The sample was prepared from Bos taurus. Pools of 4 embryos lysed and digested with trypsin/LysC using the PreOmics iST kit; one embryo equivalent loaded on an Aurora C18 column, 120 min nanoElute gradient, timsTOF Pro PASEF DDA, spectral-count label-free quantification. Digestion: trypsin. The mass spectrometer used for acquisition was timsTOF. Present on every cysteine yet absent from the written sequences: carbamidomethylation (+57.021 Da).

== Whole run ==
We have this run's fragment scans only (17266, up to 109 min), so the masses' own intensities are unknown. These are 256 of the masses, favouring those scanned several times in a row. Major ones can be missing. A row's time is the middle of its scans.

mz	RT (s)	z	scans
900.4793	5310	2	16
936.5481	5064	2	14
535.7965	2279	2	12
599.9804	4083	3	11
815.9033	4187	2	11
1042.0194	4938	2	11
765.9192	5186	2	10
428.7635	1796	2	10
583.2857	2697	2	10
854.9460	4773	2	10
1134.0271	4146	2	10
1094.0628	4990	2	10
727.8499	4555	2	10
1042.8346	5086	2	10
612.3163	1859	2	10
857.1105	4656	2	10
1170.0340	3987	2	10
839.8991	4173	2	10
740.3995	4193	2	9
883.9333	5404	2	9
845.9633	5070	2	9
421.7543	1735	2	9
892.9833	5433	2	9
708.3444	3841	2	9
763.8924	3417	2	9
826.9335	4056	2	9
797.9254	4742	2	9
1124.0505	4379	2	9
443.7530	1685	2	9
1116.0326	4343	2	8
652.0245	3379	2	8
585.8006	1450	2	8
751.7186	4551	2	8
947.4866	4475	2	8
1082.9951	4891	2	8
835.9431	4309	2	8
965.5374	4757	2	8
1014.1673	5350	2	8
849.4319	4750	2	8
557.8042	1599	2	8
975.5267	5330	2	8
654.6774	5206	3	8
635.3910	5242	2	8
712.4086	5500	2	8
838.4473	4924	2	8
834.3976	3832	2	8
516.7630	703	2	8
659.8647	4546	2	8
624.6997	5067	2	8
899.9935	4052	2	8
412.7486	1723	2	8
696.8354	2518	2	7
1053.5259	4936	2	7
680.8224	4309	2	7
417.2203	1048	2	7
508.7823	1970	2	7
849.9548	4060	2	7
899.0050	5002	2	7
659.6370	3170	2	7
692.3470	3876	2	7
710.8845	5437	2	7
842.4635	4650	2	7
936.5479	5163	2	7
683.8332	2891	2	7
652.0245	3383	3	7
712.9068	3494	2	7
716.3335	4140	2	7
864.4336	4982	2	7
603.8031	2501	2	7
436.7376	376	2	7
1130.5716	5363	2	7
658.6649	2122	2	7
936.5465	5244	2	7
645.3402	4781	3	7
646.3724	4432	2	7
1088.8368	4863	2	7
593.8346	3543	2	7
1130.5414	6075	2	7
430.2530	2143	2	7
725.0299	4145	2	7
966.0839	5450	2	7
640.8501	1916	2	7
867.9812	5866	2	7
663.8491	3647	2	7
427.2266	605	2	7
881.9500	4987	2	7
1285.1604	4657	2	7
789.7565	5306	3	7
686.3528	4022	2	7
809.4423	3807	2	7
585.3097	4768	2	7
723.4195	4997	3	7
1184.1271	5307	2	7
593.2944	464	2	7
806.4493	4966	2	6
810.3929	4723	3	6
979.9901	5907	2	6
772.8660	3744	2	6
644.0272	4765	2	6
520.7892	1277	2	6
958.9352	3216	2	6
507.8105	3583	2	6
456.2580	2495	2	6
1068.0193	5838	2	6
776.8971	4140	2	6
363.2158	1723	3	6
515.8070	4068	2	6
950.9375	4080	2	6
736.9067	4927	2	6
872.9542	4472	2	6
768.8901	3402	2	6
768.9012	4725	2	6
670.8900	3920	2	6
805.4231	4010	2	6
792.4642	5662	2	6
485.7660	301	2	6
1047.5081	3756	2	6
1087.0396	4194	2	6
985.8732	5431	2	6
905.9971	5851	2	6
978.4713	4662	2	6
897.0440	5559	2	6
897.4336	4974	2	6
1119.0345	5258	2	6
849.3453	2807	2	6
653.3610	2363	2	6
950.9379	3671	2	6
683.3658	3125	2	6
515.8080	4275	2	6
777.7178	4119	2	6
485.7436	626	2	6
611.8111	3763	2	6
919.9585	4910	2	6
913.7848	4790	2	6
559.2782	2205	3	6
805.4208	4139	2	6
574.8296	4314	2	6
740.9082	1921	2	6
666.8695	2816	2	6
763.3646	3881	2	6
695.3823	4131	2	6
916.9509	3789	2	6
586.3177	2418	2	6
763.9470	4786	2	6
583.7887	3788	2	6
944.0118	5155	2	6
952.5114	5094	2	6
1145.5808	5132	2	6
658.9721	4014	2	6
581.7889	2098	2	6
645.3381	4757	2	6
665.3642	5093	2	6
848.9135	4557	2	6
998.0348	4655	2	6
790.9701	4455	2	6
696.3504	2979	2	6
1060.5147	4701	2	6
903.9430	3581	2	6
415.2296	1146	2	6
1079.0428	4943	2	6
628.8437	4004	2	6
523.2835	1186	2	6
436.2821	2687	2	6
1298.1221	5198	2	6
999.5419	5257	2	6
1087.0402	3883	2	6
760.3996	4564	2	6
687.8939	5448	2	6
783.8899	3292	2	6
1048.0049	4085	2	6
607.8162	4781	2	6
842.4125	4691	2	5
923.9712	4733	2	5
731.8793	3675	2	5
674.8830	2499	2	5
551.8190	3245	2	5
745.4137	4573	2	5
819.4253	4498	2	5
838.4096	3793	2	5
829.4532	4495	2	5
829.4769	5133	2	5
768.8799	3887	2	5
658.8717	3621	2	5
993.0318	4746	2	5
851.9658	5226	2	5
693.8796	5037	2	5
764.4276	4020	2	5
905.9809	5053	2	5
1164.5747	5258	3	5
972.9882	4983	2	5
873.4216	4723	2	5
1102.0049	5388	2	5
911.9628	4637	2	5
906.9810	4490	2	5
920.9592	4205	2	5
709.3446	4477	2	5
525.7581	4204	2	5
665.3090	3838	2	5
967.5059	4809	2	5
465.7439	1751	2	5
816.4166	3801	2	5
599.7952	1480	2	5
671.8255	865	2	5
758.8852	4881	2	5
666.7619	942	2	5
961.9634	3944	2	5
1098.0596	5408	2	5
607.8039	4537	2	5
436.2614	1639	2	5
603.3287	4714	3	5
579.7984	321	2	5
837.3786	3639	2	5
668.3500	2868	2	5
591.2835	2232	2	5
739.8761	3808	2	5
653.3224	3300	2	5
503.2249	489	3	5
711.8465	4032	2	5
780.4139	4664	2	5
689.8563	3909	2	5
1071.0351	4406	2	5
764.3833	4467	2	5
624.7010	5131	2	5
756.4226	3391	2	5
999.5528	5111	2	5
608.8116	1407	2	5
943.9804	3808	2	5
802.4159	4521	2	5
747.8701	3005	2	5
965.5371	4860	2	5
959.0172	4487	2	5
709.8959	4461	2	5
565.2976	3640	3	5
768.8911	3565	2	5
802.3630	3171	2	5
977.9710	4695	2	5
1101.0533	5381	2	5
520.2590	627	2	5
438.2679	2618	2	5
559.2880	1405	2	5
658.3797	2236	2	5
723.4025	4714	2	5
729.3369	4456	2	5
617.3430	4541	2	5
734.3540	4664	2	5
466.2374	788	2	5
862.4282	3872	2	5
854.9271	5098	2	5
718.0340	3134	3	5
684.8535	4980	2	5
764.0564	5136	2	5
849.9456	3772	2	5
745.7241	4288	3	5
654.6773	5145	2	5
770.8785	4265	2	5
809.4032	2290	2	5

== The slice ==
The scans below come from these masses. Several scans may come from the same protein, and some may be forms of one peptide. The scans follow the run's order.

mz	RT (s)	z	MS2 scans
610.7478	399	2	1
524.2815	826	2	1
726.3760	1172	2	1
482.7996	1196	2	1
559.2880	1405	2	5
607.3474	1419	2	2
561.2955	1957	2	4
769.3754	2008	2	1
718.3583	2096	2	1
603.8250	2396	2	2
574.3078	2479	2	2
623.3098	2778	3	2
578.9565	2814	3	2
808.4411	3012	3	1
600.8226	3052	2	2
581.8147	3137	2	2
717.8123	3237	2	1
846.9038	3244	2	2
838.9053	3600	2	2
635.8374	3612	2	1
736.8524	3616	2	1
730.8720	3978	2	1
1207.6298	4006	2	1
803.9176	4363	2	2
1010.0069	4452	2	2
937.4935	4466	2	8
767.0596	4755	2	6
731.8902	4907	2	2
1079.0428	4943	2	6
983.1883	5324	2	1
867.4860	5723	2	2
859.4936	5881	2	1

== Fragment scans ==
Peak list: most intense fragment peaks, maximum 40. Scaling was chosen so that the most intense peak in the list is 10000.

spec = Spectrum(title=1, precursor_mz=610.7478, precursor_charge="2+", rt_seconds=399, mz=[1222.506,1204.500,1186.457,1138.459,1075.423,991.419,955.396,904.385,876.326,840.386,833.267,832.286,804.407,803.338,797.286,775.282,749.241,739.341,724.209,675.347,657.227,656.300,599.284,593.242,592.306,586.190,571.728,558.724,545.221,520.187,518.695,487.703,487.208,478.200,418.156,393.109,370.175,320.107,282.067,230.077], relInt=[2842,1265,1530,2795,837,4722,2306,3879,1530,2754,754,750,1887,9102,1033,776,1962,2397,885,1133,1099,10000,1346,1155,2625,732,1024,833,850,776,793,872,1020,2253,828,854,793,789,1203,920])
Assignment: DNSTM(ox)GYM(ox)AAK (99%)
Matched peaks:
599.284 → y5
656.300 → y6
803.338 → y7
904.385 → y8
991.419 → y9
230.077 → b2
418.156 → b4
592.306 → y6-CH4SO
739.341 → y7-CH4SO
840.386 → y8-CH4SO
487.208 → y9-H2O++
487.703 → y9-NH3++

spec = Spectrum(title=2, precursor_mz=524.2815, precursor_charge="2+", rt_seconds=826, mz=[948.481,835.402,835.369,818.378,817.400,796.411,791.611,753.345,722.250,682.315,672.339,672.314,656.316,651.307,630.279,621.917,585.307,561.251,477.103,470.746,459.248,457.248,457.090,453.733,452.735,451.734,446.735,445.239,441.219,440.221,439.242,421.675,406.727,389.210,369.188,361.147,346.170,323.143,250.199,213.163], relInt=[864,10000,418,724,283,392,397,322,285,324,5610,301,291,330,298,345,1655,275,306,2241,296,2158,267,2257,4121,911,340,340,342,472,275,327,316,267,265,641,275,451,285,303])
Assignment: VIYSQPNAR (99%)
Matched peaks:
457.248 → y4
585.307 → y5
672.339 → y6
835.402 → y7
948.481 → y8
213.163 → b2
439.242 → y4-H2O
440.221 → y4-NH3
817.400 → y7-H2O
818.378 → y7-NH3
445.239 → b4-H2O

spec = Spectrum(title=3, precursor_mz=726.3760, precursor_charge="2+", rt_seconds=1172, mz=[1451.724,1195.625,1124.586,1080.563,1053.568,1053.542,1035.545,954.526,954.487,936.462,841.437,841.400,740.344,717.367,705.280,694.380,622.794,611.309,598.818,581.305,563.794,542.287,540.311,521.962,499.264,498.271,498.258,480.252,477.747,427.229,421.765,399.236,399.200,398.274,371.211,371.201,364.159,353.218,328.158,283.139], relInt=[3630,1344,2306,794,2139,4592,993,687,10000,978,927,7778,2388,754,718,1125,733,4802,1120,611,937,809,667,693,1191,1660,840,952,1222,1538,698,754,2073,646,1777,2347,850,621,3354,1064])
Assignment: AGGAAAVITEPEHTK (99%)
Matched peaks:
611.309 → y5
740.344 → y6
841.400 → y7
954.487 → y8
477.747 → y8++
1053.568 → y9
1124.586 → y10
1195.625 → y11
328.158 → b5
399.200 → b6
498.271 → b7
841.437 → b10
936.462 → y8-H2O
1035.545 → y9-H2O
480.252 → b7-H2O
694.380 → b9-H2O
371.201 → a6
717.367 → precursor-H2O++
364.159 → internal PEH

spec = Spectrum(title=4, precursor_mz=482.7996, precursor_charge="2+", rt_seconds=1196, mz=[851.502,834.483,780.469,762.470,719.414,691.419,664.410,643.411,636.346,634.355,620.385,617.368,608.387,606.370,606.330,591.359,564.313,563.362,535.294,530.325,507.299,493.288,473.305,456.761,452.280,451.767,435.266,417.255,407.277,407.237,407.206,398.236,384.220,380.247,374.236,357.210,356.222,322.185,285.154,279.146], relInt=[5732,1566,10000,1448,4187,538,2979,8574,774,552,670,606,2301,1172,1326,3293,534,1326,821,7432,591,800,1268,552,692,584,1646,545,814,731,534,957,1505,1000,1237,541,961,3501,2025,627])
Assignment: LAHLGVQVK (99%)
Matched peaks:
374.236 → y3
473.305 → y4
530.325 → y5
643.411 → y6
780.469 → y7
851.502 → y8
322.185 → b3
435.266 → b4
591.359 → b6
719.414 → b7
357.210 → y3-NH3
834.483 → y8-NH3
417.255 → b4-H2O
563.362 → a6
691.419 → a7
285.154 → internal GVQ
384.220 → internal GVQV
398.236 → internal LGVQ
407.237 → internal HLGV

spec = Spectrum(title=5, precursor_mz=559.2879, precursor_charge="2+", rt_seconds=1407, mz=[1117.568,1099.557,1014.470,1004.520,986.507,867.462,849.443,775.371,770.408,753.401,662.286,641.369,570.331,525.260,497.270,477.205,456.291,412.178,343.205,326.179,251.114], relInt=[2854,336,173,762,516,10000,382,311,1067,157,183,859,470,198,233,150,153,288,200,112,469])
Assignment: (ac)-AHPEANLPAR (99%)
Matched peaks:
343.205 → y3
456.291 → y4
570.331 → y5
641.369 → y6
770.408 → y7
867.462 → y8
1004.520 → y9
251.114 → b2
477.205 → b4
662.286 → b6
775.371 → b7
326.179 → y3-NH3
849.443 → y8-H2O
986.507 → y9-H2O
1117.568 → precursor
412.178 → internal PEAN
525.260 → internal PEANL

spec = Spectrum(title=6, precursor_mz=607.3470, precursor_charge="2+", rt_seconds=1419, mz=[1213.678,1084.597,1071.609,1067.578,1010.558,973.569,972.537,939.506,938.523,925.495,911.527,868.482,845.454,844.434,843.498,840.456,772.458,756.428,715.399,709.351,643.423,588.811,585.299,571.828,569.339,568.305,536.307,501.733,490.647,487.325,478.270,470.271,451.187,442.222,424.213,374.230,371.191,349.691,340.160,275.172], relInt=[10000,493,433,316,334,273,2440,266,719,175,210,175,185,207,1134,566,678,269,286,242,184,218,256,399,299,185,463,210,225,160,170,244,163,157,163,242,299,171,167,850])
Assignment: AAVEAERLVAGK (99%)
Matched peaks:
275.172 → y3
487.325 → y5
643.423 → y6
772.458 → y7
843.498 → y8
972.537 → y9
1071.609 → y10
536.307 → y10++
571.828 → y11++
371.191 → b4
442.222 → b5
840.456 → b8
470.271 → b9++
1010.558 → b10
1067.578 → b11
478.270 → y9-NH3++
424.213 → b5-H2O
709.351 → b7-H2O
1213.678 → precursor

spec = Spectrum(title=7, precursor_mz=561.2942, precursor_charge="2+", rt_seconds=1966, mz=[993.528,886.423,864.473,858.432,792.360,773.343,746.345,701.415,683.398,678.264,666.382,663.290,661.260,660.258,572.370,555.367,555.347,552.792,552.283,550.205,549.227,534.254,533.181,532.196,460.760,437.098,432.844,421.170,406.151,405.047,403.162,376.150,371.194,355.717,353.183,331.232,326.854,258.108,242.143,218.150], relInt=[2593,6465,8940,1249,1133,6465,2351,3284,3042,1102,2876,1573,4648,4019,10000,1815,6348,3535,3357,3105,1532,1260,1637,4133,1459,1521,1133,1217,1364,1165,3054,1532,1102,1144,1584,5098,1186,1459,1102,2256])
Assignment: QEYEQLIAK (99%)
Matched peaks:
218.150 → y2
331.232 → y3
572.370 → y5
701.415 → y6
864.473 → y7
993.528 → y8
258.108 → b2
421.170 → b3
550.205 → b4
678.264 → b5
555.347 → y5-NH3
683.398 → y6-H2O
403.162 → b3-H2O
532.196 → b4-H2O
533.181 → b4-NH3
660.258 → b5-H2O
773.343 → b6-H2O
886.423 → b7-H2O
552.283 → precursor-H2O++
552.792 → precursor-NH3++
534.254 → internal YEQL

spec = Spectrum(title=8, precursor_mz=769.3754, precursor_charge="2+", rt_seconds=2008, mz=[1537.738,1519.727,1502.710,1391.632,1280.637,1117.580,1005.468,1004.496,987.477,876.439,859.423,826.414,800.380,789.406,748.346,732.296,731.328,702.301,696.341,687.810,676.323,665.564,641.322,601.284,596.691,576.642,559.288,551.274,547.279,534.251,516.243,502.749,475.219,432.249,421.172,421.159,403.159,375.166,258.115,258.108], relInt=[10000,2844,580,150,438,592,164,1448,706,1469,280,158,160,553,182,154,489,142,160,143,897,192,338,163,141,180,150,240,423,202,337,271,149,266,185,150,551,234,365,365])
Assignment: EQYLQSIEDREK (99%)
Matched peaks:
432.249 → y3
547.279 → y4
676.323 → y5
789.406 → y6
876.439 → y7
1004.496 → y8
502.749 → y8++
1117.580 → y9
559.288 → y9++
1280.637 → y10
258.108 → b2
421.172 → b3
534.251 → b4
1391.632 → b11
859.423 → y7-NH3
987.477 → y8-NH3
696.341 → y11-NH3++
403.159 → b3-H2O
516.243 → b4-H2O
731.328 → b6-H2O
687.810 → b11-NH3++
1537.738 → precursor

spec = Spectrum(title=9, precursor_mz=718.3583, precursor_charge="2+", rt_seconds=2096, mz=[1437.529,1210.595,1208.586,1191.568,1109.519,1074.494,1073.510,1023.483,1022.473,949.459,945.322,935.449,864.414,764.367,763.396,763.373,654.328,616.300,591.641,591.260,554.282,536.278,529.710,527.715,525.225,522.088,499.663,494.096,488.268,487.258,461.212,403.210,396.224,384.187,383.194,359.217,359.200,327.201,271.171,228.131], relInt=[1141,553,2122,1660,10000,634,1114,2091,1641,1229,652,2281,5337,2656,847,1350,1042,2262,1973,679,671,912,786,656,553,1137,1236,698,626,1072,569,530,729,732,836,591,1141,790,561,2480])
Assignment: AGVVSSATFEQPSR (99%)
Matched peaks:
359.200 → y3
487.258 → y4
616.300 → y5
763.373 → y6
864.414 → y7
935.449 → y8
1022.473 → y9
1109.519 → y10
1208.586 → y11
654.328 → y12++
228.131 → b3
327.201 → b4
949.459 → b10
1191.568 → y11-NH3
396.224 → b5-H2O
554.282 → b7-H2O
1023.483 → y9 isotope

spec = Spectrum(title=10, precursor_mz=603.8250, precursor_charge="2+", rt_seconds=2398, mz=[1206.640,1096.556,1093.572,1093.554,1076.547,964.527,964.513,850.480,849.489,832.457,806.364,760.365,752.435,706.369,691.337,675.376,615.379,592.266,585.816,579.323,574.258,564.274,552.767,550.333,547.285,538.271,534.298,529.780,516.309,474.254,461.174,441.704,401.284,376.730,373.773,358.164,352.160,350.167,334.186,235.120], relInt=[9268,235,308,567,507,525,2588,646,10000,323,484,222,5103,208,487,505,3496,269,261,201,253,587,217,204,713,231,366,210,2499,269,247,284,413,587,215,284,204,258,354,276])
Assignment: LEDPHVDIIR (99%)
Matched peaks:
401.284 → y3
516.309 → y4
615.379 → y5
752.435 → y6
376.730 → y6++
849.489 → y7
964.527 → y8
1093.572 → y9
547.285 → y9++
358.164 → b3
592.266 → b5
691.337 → b6
806.364 → b7
832.457 → y7-NH3
474.254 → y8-NH3++
1076.547 → y9-NH3
538.271 → y9-H2O++
574.258 → b5-H2O
564.274 → a5
1206.640 → precursor
334.186 → internal PHV
352.160 → internal HVD
675.376 → internal PHVDII

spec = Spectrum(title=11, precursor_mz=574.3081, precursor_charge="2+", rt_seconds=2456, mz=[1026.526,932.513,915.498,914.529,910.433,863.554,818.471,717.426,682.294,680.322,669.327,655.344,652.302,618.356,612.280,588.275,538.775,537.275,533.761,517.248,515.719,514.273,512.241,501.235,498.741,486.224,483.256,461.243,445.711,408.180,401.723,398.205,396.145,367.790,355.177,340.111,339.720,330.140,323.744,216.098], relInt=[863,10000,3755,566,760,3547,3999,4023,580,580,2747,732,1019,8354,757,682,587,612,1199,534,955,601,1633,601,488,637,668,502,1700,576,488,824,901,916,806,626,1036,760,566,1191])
Assignment: SQNTVWSVVK (90%)
Matched peaks:
618.356 → y5
717.426 → y6
818.471 → y7
932.513 → y8
216.098 → b2
330.140 → b3
512.241 → b5-H2O

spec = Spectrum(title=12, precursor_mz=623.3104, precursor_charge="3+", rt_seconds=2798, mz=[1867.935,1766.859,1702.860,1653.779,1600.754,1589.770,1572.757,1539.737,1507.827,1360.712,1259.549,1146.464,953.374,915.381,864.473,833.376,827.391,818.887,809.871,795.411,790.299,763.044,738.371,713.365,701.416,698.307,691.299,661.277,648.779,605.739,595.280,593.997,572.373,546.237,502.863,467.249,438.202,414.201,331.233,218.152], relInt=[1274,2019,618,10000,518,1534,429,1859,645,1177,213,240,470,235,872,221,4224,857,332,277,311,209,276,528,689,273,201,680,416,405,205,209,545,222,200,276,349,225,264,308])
Compared with scan 7, the neutral mass is about 746.34 Da heavier. Shared peaks include scan 7's y3, y5, y6 and y7.
Assignment: TLNDM(ox)RQEYEQLIAK (99%)
Matched peaks:
331.233 → y3
572.373 → y5
701.416 → y6
864.473 → y7
1539.737 → y12
1653.779 → y13
827.391 → y13++
1766.859 → y14
438.202 → b7++
648.779 → b10++
1360.712 → y11-CH4SO
818.887 → y13-NH3++
1702.860 → y14-CH4SO

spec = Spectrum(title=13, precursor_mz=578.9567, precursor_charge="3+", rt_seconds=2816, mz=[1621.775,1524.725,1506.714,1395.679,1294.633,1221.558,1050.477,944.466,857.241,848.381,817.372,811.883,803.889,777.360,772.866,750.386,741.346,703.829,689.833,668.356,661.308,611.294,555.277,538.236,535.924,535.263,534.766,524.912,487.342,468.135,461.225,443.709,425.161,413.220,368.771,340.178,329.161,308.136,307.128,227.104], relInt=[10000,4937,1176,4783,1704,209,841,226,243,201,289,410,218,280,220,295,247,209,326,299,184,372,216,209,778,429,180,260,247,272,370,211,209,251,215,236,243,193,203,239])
Assignment: LPETNLFETEETRR (99%)
Matched peaks:
1294.633 → y10
1395.679 → y11
1524.725 → y12
1621.775 → y13
555.277 → b5
668.356 → b6
944.466 → b8
1050.477 → y8-NH3
689.833 → y11-NH3++
1506.714 → y12-H2O
227.104 → internal PE

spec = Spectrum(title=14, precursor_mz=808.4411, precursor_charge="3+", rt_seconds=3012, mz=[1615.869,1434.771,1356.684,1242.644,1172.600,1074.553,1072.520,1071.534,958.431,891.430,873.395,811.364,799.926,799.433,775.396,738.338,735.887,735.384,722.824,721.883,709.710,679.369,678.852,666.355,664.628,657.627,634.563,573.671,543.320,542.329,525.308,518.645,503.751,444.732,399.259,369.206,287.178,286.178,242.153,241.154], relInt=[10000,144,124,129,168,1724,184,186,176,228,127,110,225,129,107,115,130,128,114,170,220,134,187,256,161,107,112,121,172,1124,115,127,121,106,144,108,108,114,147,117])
Assignment: not identified

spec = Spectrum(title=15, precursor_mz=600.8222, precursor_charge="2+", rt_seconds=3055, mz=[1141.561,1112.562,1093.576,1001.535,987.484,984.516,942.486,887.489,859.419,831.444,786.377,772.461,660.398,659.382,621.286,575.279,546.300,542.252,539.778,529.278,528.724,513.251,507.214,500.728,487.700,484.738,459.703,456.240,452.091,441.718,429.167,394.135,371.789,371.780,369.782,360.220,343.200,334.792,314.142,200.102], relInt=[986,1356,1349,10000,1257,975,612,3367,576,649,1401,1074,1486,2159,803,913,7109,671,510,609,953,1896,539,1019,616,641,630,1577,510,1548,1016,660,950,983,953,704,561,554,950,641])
Assignment: AQNDLIWNVK (99%)
Matched peaks:
360.220 → y3
546.300 → y4
659.382 → y5
772.461 → y6
887.489 → y7
1001.535 → y8
200.102 → b2
314.142 → b3
429.167 → b4
542.252 → b5
343.200 → y3-NH3
529.278 → y4-NH3
984.516 → y8-NH3
1112.562 → y9-NH3
456.240 → internal NDLI

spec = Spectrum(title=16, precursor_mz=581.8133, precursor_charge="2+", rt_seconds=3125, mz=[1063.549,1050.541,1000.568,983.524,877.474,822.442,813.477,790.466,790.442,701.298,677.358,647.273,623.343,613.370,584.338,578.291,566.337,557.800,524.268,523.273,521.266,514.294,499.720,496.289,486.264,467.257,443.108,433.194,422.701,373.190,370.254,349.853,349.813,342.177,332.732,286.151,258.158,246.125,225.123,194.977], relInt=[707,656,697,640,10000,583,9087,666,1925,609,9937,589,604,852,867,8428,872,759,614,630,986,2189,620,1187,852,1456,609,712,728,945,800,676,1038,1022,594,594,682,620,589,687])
Assignment: VWSLVGQVM(ox)K (99%)
Matched peaks:
521.266 → y4
578.291 → y5
677.358 → y6
790.442 → y7
877.474 → y8
1063.549 → y9
286.151 → b2
486.264 → b4
514.294 → y5-CH4SO
813.477 → y8-CH4SO
523.273 → y9-H2O++
258.158 → a2

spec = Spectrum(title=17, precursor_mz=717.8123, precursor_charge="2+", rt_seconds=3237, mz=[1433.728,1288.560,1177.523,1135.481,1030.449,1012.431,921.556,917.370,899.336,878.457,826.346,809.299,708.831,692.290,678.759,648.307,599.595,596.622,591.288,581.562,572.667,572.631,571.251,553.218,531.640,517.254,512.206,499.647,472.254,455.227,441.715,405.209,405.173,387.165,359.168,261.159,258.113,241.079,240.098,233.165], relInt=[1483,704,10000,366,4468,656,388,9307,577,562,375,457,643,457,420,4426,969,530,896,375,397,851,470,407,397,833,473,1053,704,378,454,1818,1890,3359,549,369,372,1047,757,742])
Assignment: unassigned

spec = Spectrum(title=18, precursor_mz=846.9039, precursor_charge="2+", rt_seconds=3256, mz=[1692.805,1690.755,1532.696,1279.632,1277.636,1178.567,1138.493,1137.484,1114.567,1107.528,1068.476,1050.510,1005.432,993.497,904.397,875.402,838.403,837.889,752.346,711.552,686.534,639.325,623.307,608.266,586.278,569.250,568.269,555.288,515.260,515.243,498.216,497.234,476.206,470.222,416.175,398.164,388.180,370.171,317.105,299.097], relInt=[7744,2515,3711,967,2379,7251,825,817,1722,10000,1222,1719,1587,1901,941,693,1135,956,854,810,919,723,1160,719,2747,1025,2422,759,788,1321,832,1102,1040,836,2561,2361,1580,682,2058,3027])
Assignment: NDSVVAGGGAIEM(ox)ELSK (99%)
Matched peaks:
623.307 → y5
752.346 → y6
993.497 → y9
1050.510 → y10
1107.528 → y11
1178.567 → y12
1277.636 → y13
639.325 → y13++
317.105 → b3
416.175 → b4
515.243 → b5
586.278 → b6
1114.567 → y12-CH4SO
299.097 → b3-H2O
398.164 → b4-H2O
497.234 → b5-H2O
498.216 → b5-NH3
568.269 → b6-H2O
569.250 → b6-NH3
388.180 → a4
837.889 → precursor-H2O++
838.403 → precursor-NH3++
1692.805 → precursor

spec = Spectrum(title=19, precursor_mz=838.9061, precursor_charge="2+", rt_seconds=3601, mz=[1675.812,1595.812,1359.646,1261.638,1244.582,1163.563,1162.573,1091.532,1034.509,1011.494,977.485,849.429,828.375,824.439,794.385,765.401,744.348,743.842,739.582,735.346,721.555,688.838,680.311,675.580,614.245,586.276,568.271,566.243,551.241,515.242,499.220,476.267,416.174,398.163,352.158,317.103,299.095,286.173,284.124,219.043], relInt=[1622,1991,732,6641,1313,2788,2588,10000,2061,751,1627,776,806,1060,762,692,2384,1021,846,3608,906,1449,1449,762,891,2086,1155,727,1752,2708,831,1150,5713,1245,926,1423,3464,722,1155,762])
Against scan 18, this peptide measures about 16.00 Da lighter. Shared peaks include scan 18's b3, b4, b5 and b6. Moved by the same mass: that scan's y9 to 977.485, y10 to 1034.509, y11 to 1091.532, y12 to 1162.573, y13 to 1261.638.
Assignment: NDSVVAGGGAIEMELSK (90%)
Matched peaks:
476.267 → y4
849.429 → y7
977.485 → y9
1034.509 → y10
1091.532 → y11
1162.573 → y12
1261.638 → y13
317.103 → b3
416.174 → b4
515.242 → b5
586.276 → b6
828.375 → b10
299.095 → b3-H2O
398.163 → b4-H2O
568.271 → b6-H2O
286.173 → internal SVV

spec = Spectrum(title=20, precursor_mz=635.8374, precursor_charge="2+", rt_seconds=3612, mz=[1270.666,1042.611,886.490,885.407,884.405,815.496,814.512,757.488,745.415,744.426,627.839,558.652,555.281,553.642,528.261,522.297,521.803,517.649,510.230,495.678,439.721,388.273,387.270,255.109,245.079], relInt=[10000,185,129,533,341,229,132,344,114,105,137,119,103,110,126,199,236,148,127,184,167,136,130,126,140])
Assignment: (ac)-ADRAALEDLVR (90%)
Matched peaks:
387.270 → y3
744.426 → y6
886.490 → y8
1042.611 → y9
521.803 → y9++
884.405 → b8
510.230 → b5-NH3
1270.666 → precursor

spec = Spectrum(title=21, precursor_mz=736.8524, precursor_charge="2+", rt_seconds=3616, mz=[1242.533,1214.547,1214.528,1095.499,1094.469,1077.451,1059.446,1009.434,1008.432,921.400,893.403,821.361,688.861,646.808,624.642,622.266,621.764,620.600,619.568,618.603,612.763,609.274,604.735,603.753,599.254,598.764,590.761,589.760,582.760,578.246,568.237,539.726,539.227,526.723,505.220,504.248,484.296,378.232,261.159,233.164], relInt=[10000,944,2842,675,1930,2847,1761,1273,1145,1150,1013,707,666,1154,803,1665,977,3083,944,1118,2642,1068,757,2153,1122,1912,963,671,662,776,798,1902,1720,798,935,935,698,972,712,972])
Assignment: SDGEFRQTSSFLV (90%)
Matched peaks:
378.232 → y3
921.400 → b8
1008.432 → b9
1242.533 → b11
621.764 → b11++
1077.451 → b10-H2O
539.227 → b10-H2O++
539.726 → b10-NH3++
612.763 → b11-H2O++
893.403 → a8
1214.528 → a11
1009.434 → b9 isotope

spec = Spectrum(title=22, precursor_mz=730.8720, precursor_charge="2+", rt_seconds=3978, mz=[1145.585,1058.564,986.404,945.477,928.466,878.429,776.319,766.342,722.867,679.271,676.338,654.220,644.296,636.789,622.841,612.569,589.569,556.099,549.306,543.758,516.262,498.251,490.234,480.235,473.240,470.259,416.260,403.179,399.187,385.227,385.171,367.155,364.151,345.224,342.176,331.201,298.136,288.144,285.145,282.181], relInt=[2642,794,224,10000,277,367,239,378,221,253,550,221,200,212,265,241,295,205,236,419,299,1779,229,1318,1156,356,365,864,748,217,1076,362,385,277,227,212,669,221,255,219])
Assignment: DTVSLPATEMALGR (99%)
Matched peaks:
345.224 → y3
416.260 → y4
676.338 → y6
945.477 → y9
473.240 → y9++
1058.564 → y10
1145.585 → y11
622.841 → y12++
403.179 → b4
516.262 → b5
928.466 → y9-NH3
298.136 → b3-H2O
385.171 → b4-H2O
498.251 → b5-H2O
282.181 → internal LPA
399.187 → internal PATE

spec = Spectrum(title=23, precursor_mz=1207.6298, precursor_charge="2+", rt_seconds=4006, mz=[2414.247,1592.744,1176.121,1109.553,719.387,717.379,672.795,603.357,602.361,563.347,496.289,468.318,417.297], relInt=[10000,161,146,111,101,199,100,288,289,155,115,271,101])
Assignment: ILLQGTPVAQM(ox)TEDAIDGERLK (60%); alternatively another sequence or form (40%)
Matched peaks:
602.361 → y5
717.379 → y6
1592.744 → y14
468.318 → b4
2414.247 → precursor

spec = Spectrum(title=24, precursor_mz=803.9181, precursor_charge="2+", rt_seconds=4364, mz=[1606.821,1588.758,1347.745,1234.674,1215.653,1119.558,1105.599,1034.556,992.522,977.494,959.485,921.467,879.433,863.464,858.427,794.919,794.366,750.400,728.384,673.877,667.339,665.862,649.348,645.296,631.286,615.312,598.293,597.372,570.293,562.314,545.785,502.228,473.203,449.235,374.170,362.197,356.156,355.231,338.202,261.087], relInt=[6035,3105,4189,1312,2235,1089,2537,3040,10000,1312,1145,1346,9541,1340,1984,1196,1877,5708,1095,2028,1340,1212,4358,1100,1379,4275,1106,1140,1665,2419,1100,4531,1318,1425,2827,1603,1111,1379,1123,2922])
Assignment: MEIQLLETSLSTNK (99%)
Matched peaks:
362.197 → y3
449.235 → y4
562.314 → y5
649.348 → y6
750.400 → y7
879.433 → y8
992.522 → y9
1105.599 → y10
673.877 → y12++
261.087 → b2
374.170 → b3
502.228 → b4
615.312 → b5
1215.653 → y11-H2O
356.156 → b3-H2O
1606.821 → precursor
355.231 → internal IQL

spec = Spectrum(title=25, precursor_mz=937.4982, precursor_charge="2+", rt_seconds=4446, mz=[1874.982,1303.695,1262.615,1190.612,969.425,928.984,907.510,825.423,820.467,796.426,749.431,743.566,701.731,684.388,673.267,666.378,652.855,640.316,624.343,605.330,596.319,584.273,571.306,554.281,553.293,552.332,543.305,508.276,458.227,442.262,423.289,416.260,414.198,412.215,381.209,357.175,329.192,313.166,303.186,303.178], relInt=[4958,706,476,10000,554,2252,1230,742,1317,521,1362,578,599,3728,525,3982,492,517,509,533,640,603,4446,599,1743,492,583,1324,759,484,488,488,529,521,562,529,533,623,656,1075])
Assignment: ILENTLPDASAYAVLQR (90%)
Matched peaks:
303.178 → y2
416.260 → y3
749.431 → y6
820.467 → y7
907.510 → y8
1190.612 → y11
1303.695 → y12
571.306 → b5
684.388 → b6
553.293 → b5-H2O
554.281 → b5-NH3
666.378 → b6-H2O
928.984 → precursor-NH3++
357.175 → internal LEN

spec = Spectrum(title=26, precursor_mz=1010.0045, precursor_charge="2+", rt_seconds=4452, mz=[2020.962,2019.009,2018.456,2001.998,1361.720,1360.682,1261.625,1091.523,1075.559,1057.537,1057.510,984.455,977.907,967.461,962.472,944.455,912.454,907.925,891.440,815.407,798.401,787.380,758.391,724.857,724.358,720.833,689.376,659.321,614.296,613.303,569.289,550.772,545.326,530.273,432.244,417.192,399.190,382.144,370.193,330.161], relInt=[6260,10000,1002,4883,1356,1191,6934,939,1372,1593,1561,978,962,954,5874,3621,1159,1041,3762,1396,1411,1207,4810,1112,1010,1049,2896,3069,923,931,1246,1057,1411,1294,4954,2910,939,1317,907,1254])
Assignment: SSLELEVGEIASDGSLPTSK (99%)
Matched peaks:
432.244 → y4
545.326 → y5
689.376 → y7
891.440 → y9
962.472 → y10
1075.559 → y11
1261.625 → y13
1360.682 → y14
417.192 → b4
530.273 → b5
659.321 → b6
758.391 → b7
815.407 → b8
944.455 → b9
1057.537 → b10
787.380 → y8-NH3
399.190 → b4-H2O
2019.009 → precursor
330.161 → internal SLE

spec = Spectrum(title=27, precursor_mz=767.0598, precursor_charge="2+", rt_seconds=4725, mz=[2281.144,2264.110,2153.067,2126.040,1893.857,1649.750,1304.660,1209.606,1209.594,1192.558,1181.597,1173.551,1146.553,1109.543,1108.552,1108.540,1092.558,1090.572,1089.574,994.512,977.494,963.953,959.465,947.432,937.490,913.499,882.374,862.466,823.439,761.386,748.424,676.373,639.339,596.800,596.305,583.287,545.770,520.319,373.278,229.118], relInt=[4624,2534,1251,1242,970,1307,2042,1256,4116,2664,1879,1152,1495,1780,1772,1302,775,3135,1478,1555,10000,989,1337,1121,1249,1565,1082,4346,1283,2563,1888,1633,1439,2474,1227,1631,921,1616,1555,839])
Assignment: no reliable match

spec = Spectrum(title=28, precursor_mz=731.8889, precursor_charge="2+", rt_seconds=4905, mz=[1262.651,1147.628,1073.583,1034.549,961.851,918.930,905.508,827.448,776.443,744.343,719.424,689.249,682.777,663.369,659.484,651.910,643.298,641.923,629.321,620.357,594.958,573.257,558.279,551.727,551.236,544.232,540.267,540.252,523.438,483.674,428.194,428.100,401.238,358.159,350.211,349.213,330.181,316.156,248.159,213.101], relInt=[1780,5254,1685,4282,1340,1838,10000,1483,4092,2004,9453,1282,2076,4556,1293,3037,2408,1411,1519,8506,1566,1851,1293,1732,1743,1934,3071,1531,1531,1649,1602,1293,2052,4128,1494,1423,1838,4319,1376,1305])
Assignment: TVDLEWVISATTK (99%)
Matched peaks:
248.159 → y2
349.213 → y3
620.357 → y6
719.424 → y7
905.508 → y8
1034.549 → y9
1147.628 → y10
1262.651 → y11
316.156 → b3
558.279 → b5
744.343 → b6
540.267 → b5-H2O
358.159 → internal DLE

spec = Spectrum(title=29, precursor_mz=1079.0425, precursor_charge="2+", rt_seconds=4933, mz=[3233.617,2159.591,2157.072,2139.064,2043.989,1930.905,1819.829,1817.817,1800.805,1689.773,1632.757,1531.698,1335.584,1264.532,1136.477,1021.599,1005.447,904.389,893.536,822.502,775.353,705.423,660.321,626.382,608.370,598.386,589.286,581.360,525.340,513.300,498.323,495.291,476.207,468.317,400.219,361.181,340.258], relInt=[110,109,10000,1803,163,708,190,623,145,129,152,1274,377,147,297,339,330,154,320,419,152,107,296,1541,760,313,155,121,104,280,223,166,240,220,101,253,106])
Assignment: ILLQGTPVAQMTEDAIDGER (99%)
Matched peaks:
361.181 → y3
476.207 → y4
589.286 → y5
660.321 → y6
775.353 → y7
904.389 → y8
1005.447 → y9
1136.477 → y10
1264.532 → y11
1335.584 → y12
1531.698 → y14
1632.757 → y15
1689.773 → y16
1817.817 → y17
1930.905 → y18
2043.989 → y19
340.258 → b3
468.317 → b4
525.340 → b5
626.382 → b6
822.502 → b8
893.536 → b9
1021.599 → b10
1800.805 → y17-NH3
608.370 → b6-H2O
705.423 → b7-H2O
598.386 → a6
2157.072 → precursor
400.219 → internal LQGT

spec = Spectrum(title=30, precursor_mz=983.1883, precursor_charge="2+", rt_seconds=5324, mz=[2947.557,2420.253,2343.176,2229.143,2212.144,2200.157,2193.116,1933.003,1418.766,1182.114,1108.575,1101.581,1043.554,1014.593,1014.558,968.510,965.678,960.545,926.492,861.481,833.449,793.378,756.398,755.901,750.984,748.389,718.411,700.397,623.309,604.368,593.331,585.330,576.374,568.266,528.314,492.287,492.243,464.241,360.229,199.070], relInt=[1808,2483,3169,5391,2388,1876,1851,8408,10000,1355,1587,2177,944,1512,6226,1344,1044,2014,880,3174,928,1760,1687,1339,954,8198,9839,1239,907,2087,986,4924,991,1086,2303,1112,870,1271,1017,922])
Assignment: unassigned

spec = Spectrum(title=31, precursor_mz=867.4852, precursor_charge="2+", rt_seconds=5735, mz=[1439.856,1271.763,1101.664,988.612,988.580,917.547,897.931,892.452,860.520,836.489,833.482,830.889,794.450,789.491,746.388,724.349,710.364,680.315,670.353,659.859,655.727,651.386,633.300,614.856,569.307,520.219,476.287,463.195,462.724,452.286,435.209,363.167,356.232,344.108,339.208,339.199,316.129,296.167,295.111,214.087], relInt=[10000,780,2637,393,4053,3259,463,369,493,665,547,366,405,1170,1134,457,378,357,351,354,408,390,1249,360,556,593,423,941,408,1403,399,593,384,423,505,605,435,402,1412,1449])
Assignment: FM(ox)PAGLIAGASLLMVVK (99%)
Matched peaks:
476.287 → y4
789.491 → y7
860.520 → y8
917.547 → y9
988.580 → y10
1101.664 → y11
1271.763 → y13
1439.856 → y15
295.111 → b2
463.195 → b4
520.219 → b5
633.300 → b6
746.388 → b7
569.307 → b6-CH4SO
316.129 → internal M(ox)PA
339.199 → internal PAGL
452.286 → internal PAGLI

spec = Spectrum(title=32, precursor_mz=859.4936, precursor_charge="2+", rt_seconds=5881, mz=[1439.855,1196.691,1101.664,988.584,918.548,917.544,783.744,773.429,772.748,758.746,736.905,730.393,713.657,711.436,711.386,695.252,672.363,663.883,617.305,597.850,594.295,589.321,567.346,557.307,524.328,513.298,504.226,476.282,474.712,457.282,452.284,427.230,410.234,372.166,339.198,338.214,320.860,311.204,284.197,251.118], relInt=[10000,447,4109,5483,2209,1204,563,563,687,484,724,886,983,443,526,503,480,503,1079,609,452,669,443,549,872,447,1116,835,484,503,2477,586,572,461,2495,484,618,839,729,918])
Compared with scan 31, the neutral mass is about 15.98 Da lighter. The peaks in common include that scan's y4, y9, y10, y11 and y15. Moved by the same mass: that scan's b5 to 504.226, b6 to 617.305, b7 to 730.393.
Assignment: FMPAGLIAGASLLMVVK (90%)
Matched peaks:
476.282 → y4
917.544 → y9
988.584 → y10
1101.664 → y11
1439.855 → y15
504.226 → b5
617.305 → b6
730.393 → b7
711.436 → y15-H2O++
251.118 → a2
284.197 → internal GLI
339.198 → internal PAGL
452.284 → internal PAGLI
457.282 → internal LLMV

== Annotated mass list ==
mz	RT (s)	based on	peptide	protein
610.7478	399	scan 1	DNSTM(ox)GYM(ox)AAK	HSP90AA1
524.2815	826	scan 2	VIYSQPNAR	F11R
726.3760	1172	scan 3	AGGAAAVITEPEHTK	RCC2
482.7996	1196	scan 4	LAHLGVQVK	RPN1
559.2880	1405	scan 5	(ac)-AHPEANLPAR	TLE6
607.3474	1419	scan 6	AAVEAERLVAGK	RPN1
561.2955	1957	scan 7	QEYEQLIAK	KRT9 of Homo sapiens (or a close relative), a contaminant
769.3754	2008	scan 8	EQYLQSIEDREK	SDHB
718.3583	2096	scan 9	AGVVSSATFEQPSR	PGS1
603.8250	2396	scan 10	LEDPHVDIIR	TMEM43
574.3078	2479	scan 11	SQNTVWSVVK	SLC25A15
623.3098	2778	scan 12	TLNDM(ox)RQEYEQLIAK	KRT9 of Homo sapiens (or a close relative), a contaminant
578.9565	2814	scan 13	LPETNLFETEETRR	KARS1
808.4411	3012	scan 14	no label	-
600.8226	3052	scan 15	AQNDLIWNVK	PARP1
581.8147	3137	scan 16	VWSLVGQVM(ox)K	TLE6
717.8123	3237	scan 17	no label	-
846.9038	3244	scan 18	NDSVVAGGGAIEM(ox)ELSK	CCT7
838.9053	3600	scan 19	NDSVVAGGGAIEMELSK	CCT7
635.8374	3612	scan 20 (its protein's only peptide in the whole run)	(ac)-ADRAALEDLVR	HARS1 (rests on one peptide)
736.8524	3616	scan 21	SDGEFRQTSSFLV	F11R
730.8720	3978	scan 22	DTVSLPATEMALGR	MAP4
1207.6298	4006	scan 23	ILLQGTPVAQM(ox)TEDAIDGERLK (uncertain)	C3, if the peptide is right
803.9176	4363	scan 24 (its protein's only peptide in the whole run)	MEIQLLETSLSTNK	ANGPT4 (rests on one peptide)
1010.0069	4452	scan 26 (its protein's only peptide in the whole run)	SSLELEVGEIASDGSLPTSK	VPS13C (rests on one peptide)
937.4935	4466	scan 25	ILENTLPDASAYAVLQR	ARHGEF37
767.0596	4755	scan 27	no label	-
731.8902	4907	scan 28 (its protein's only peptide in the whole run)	TVDLEWVISATTK	ST3GAL1 (rests on one peptide)
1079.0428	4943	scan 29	ILLQGTPVAQMTEDAIDGER	C3
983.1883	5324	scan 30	no label	-
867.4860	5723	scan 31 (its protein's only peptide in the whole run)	FM(ox)PAGLIAGASLLMVVK	TMEM14C (rests on one peptide)
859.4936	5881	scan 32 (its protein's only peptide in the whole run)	FMPAGLIAGASLLMVVK	TMEM14C (rests on one peptide)

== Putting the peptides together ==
- Scans 2 and 21: 2 peptides of Junctional adhesion molecule A (F11R, Q9XT56). These scans cover residues 277-298 of its 298 residues.
- Scans 4 and 6: 2 peptides of Dolichyl-diphosphooligosaccharide--protein glycosyltransferase subunit 1 (RPN1, A0AAA9TFB6). These scans cover residues 176-184 and 660-671 of its 702 residues.
- Scans 5 and 16: 2 peptides of Transducin-like enhancer protein 6 (TLE6, A0AAA9ST08). These scans cover residues 2-11 and 343-352 of its 604 residues.
- Scans 7 and 12: 2 peptides of Keratin, type I cytoskeletal 9 (KRT9, P35527, Homo sapiens), a common contaminant. These scans cover residues 322-336 of its 623 residues.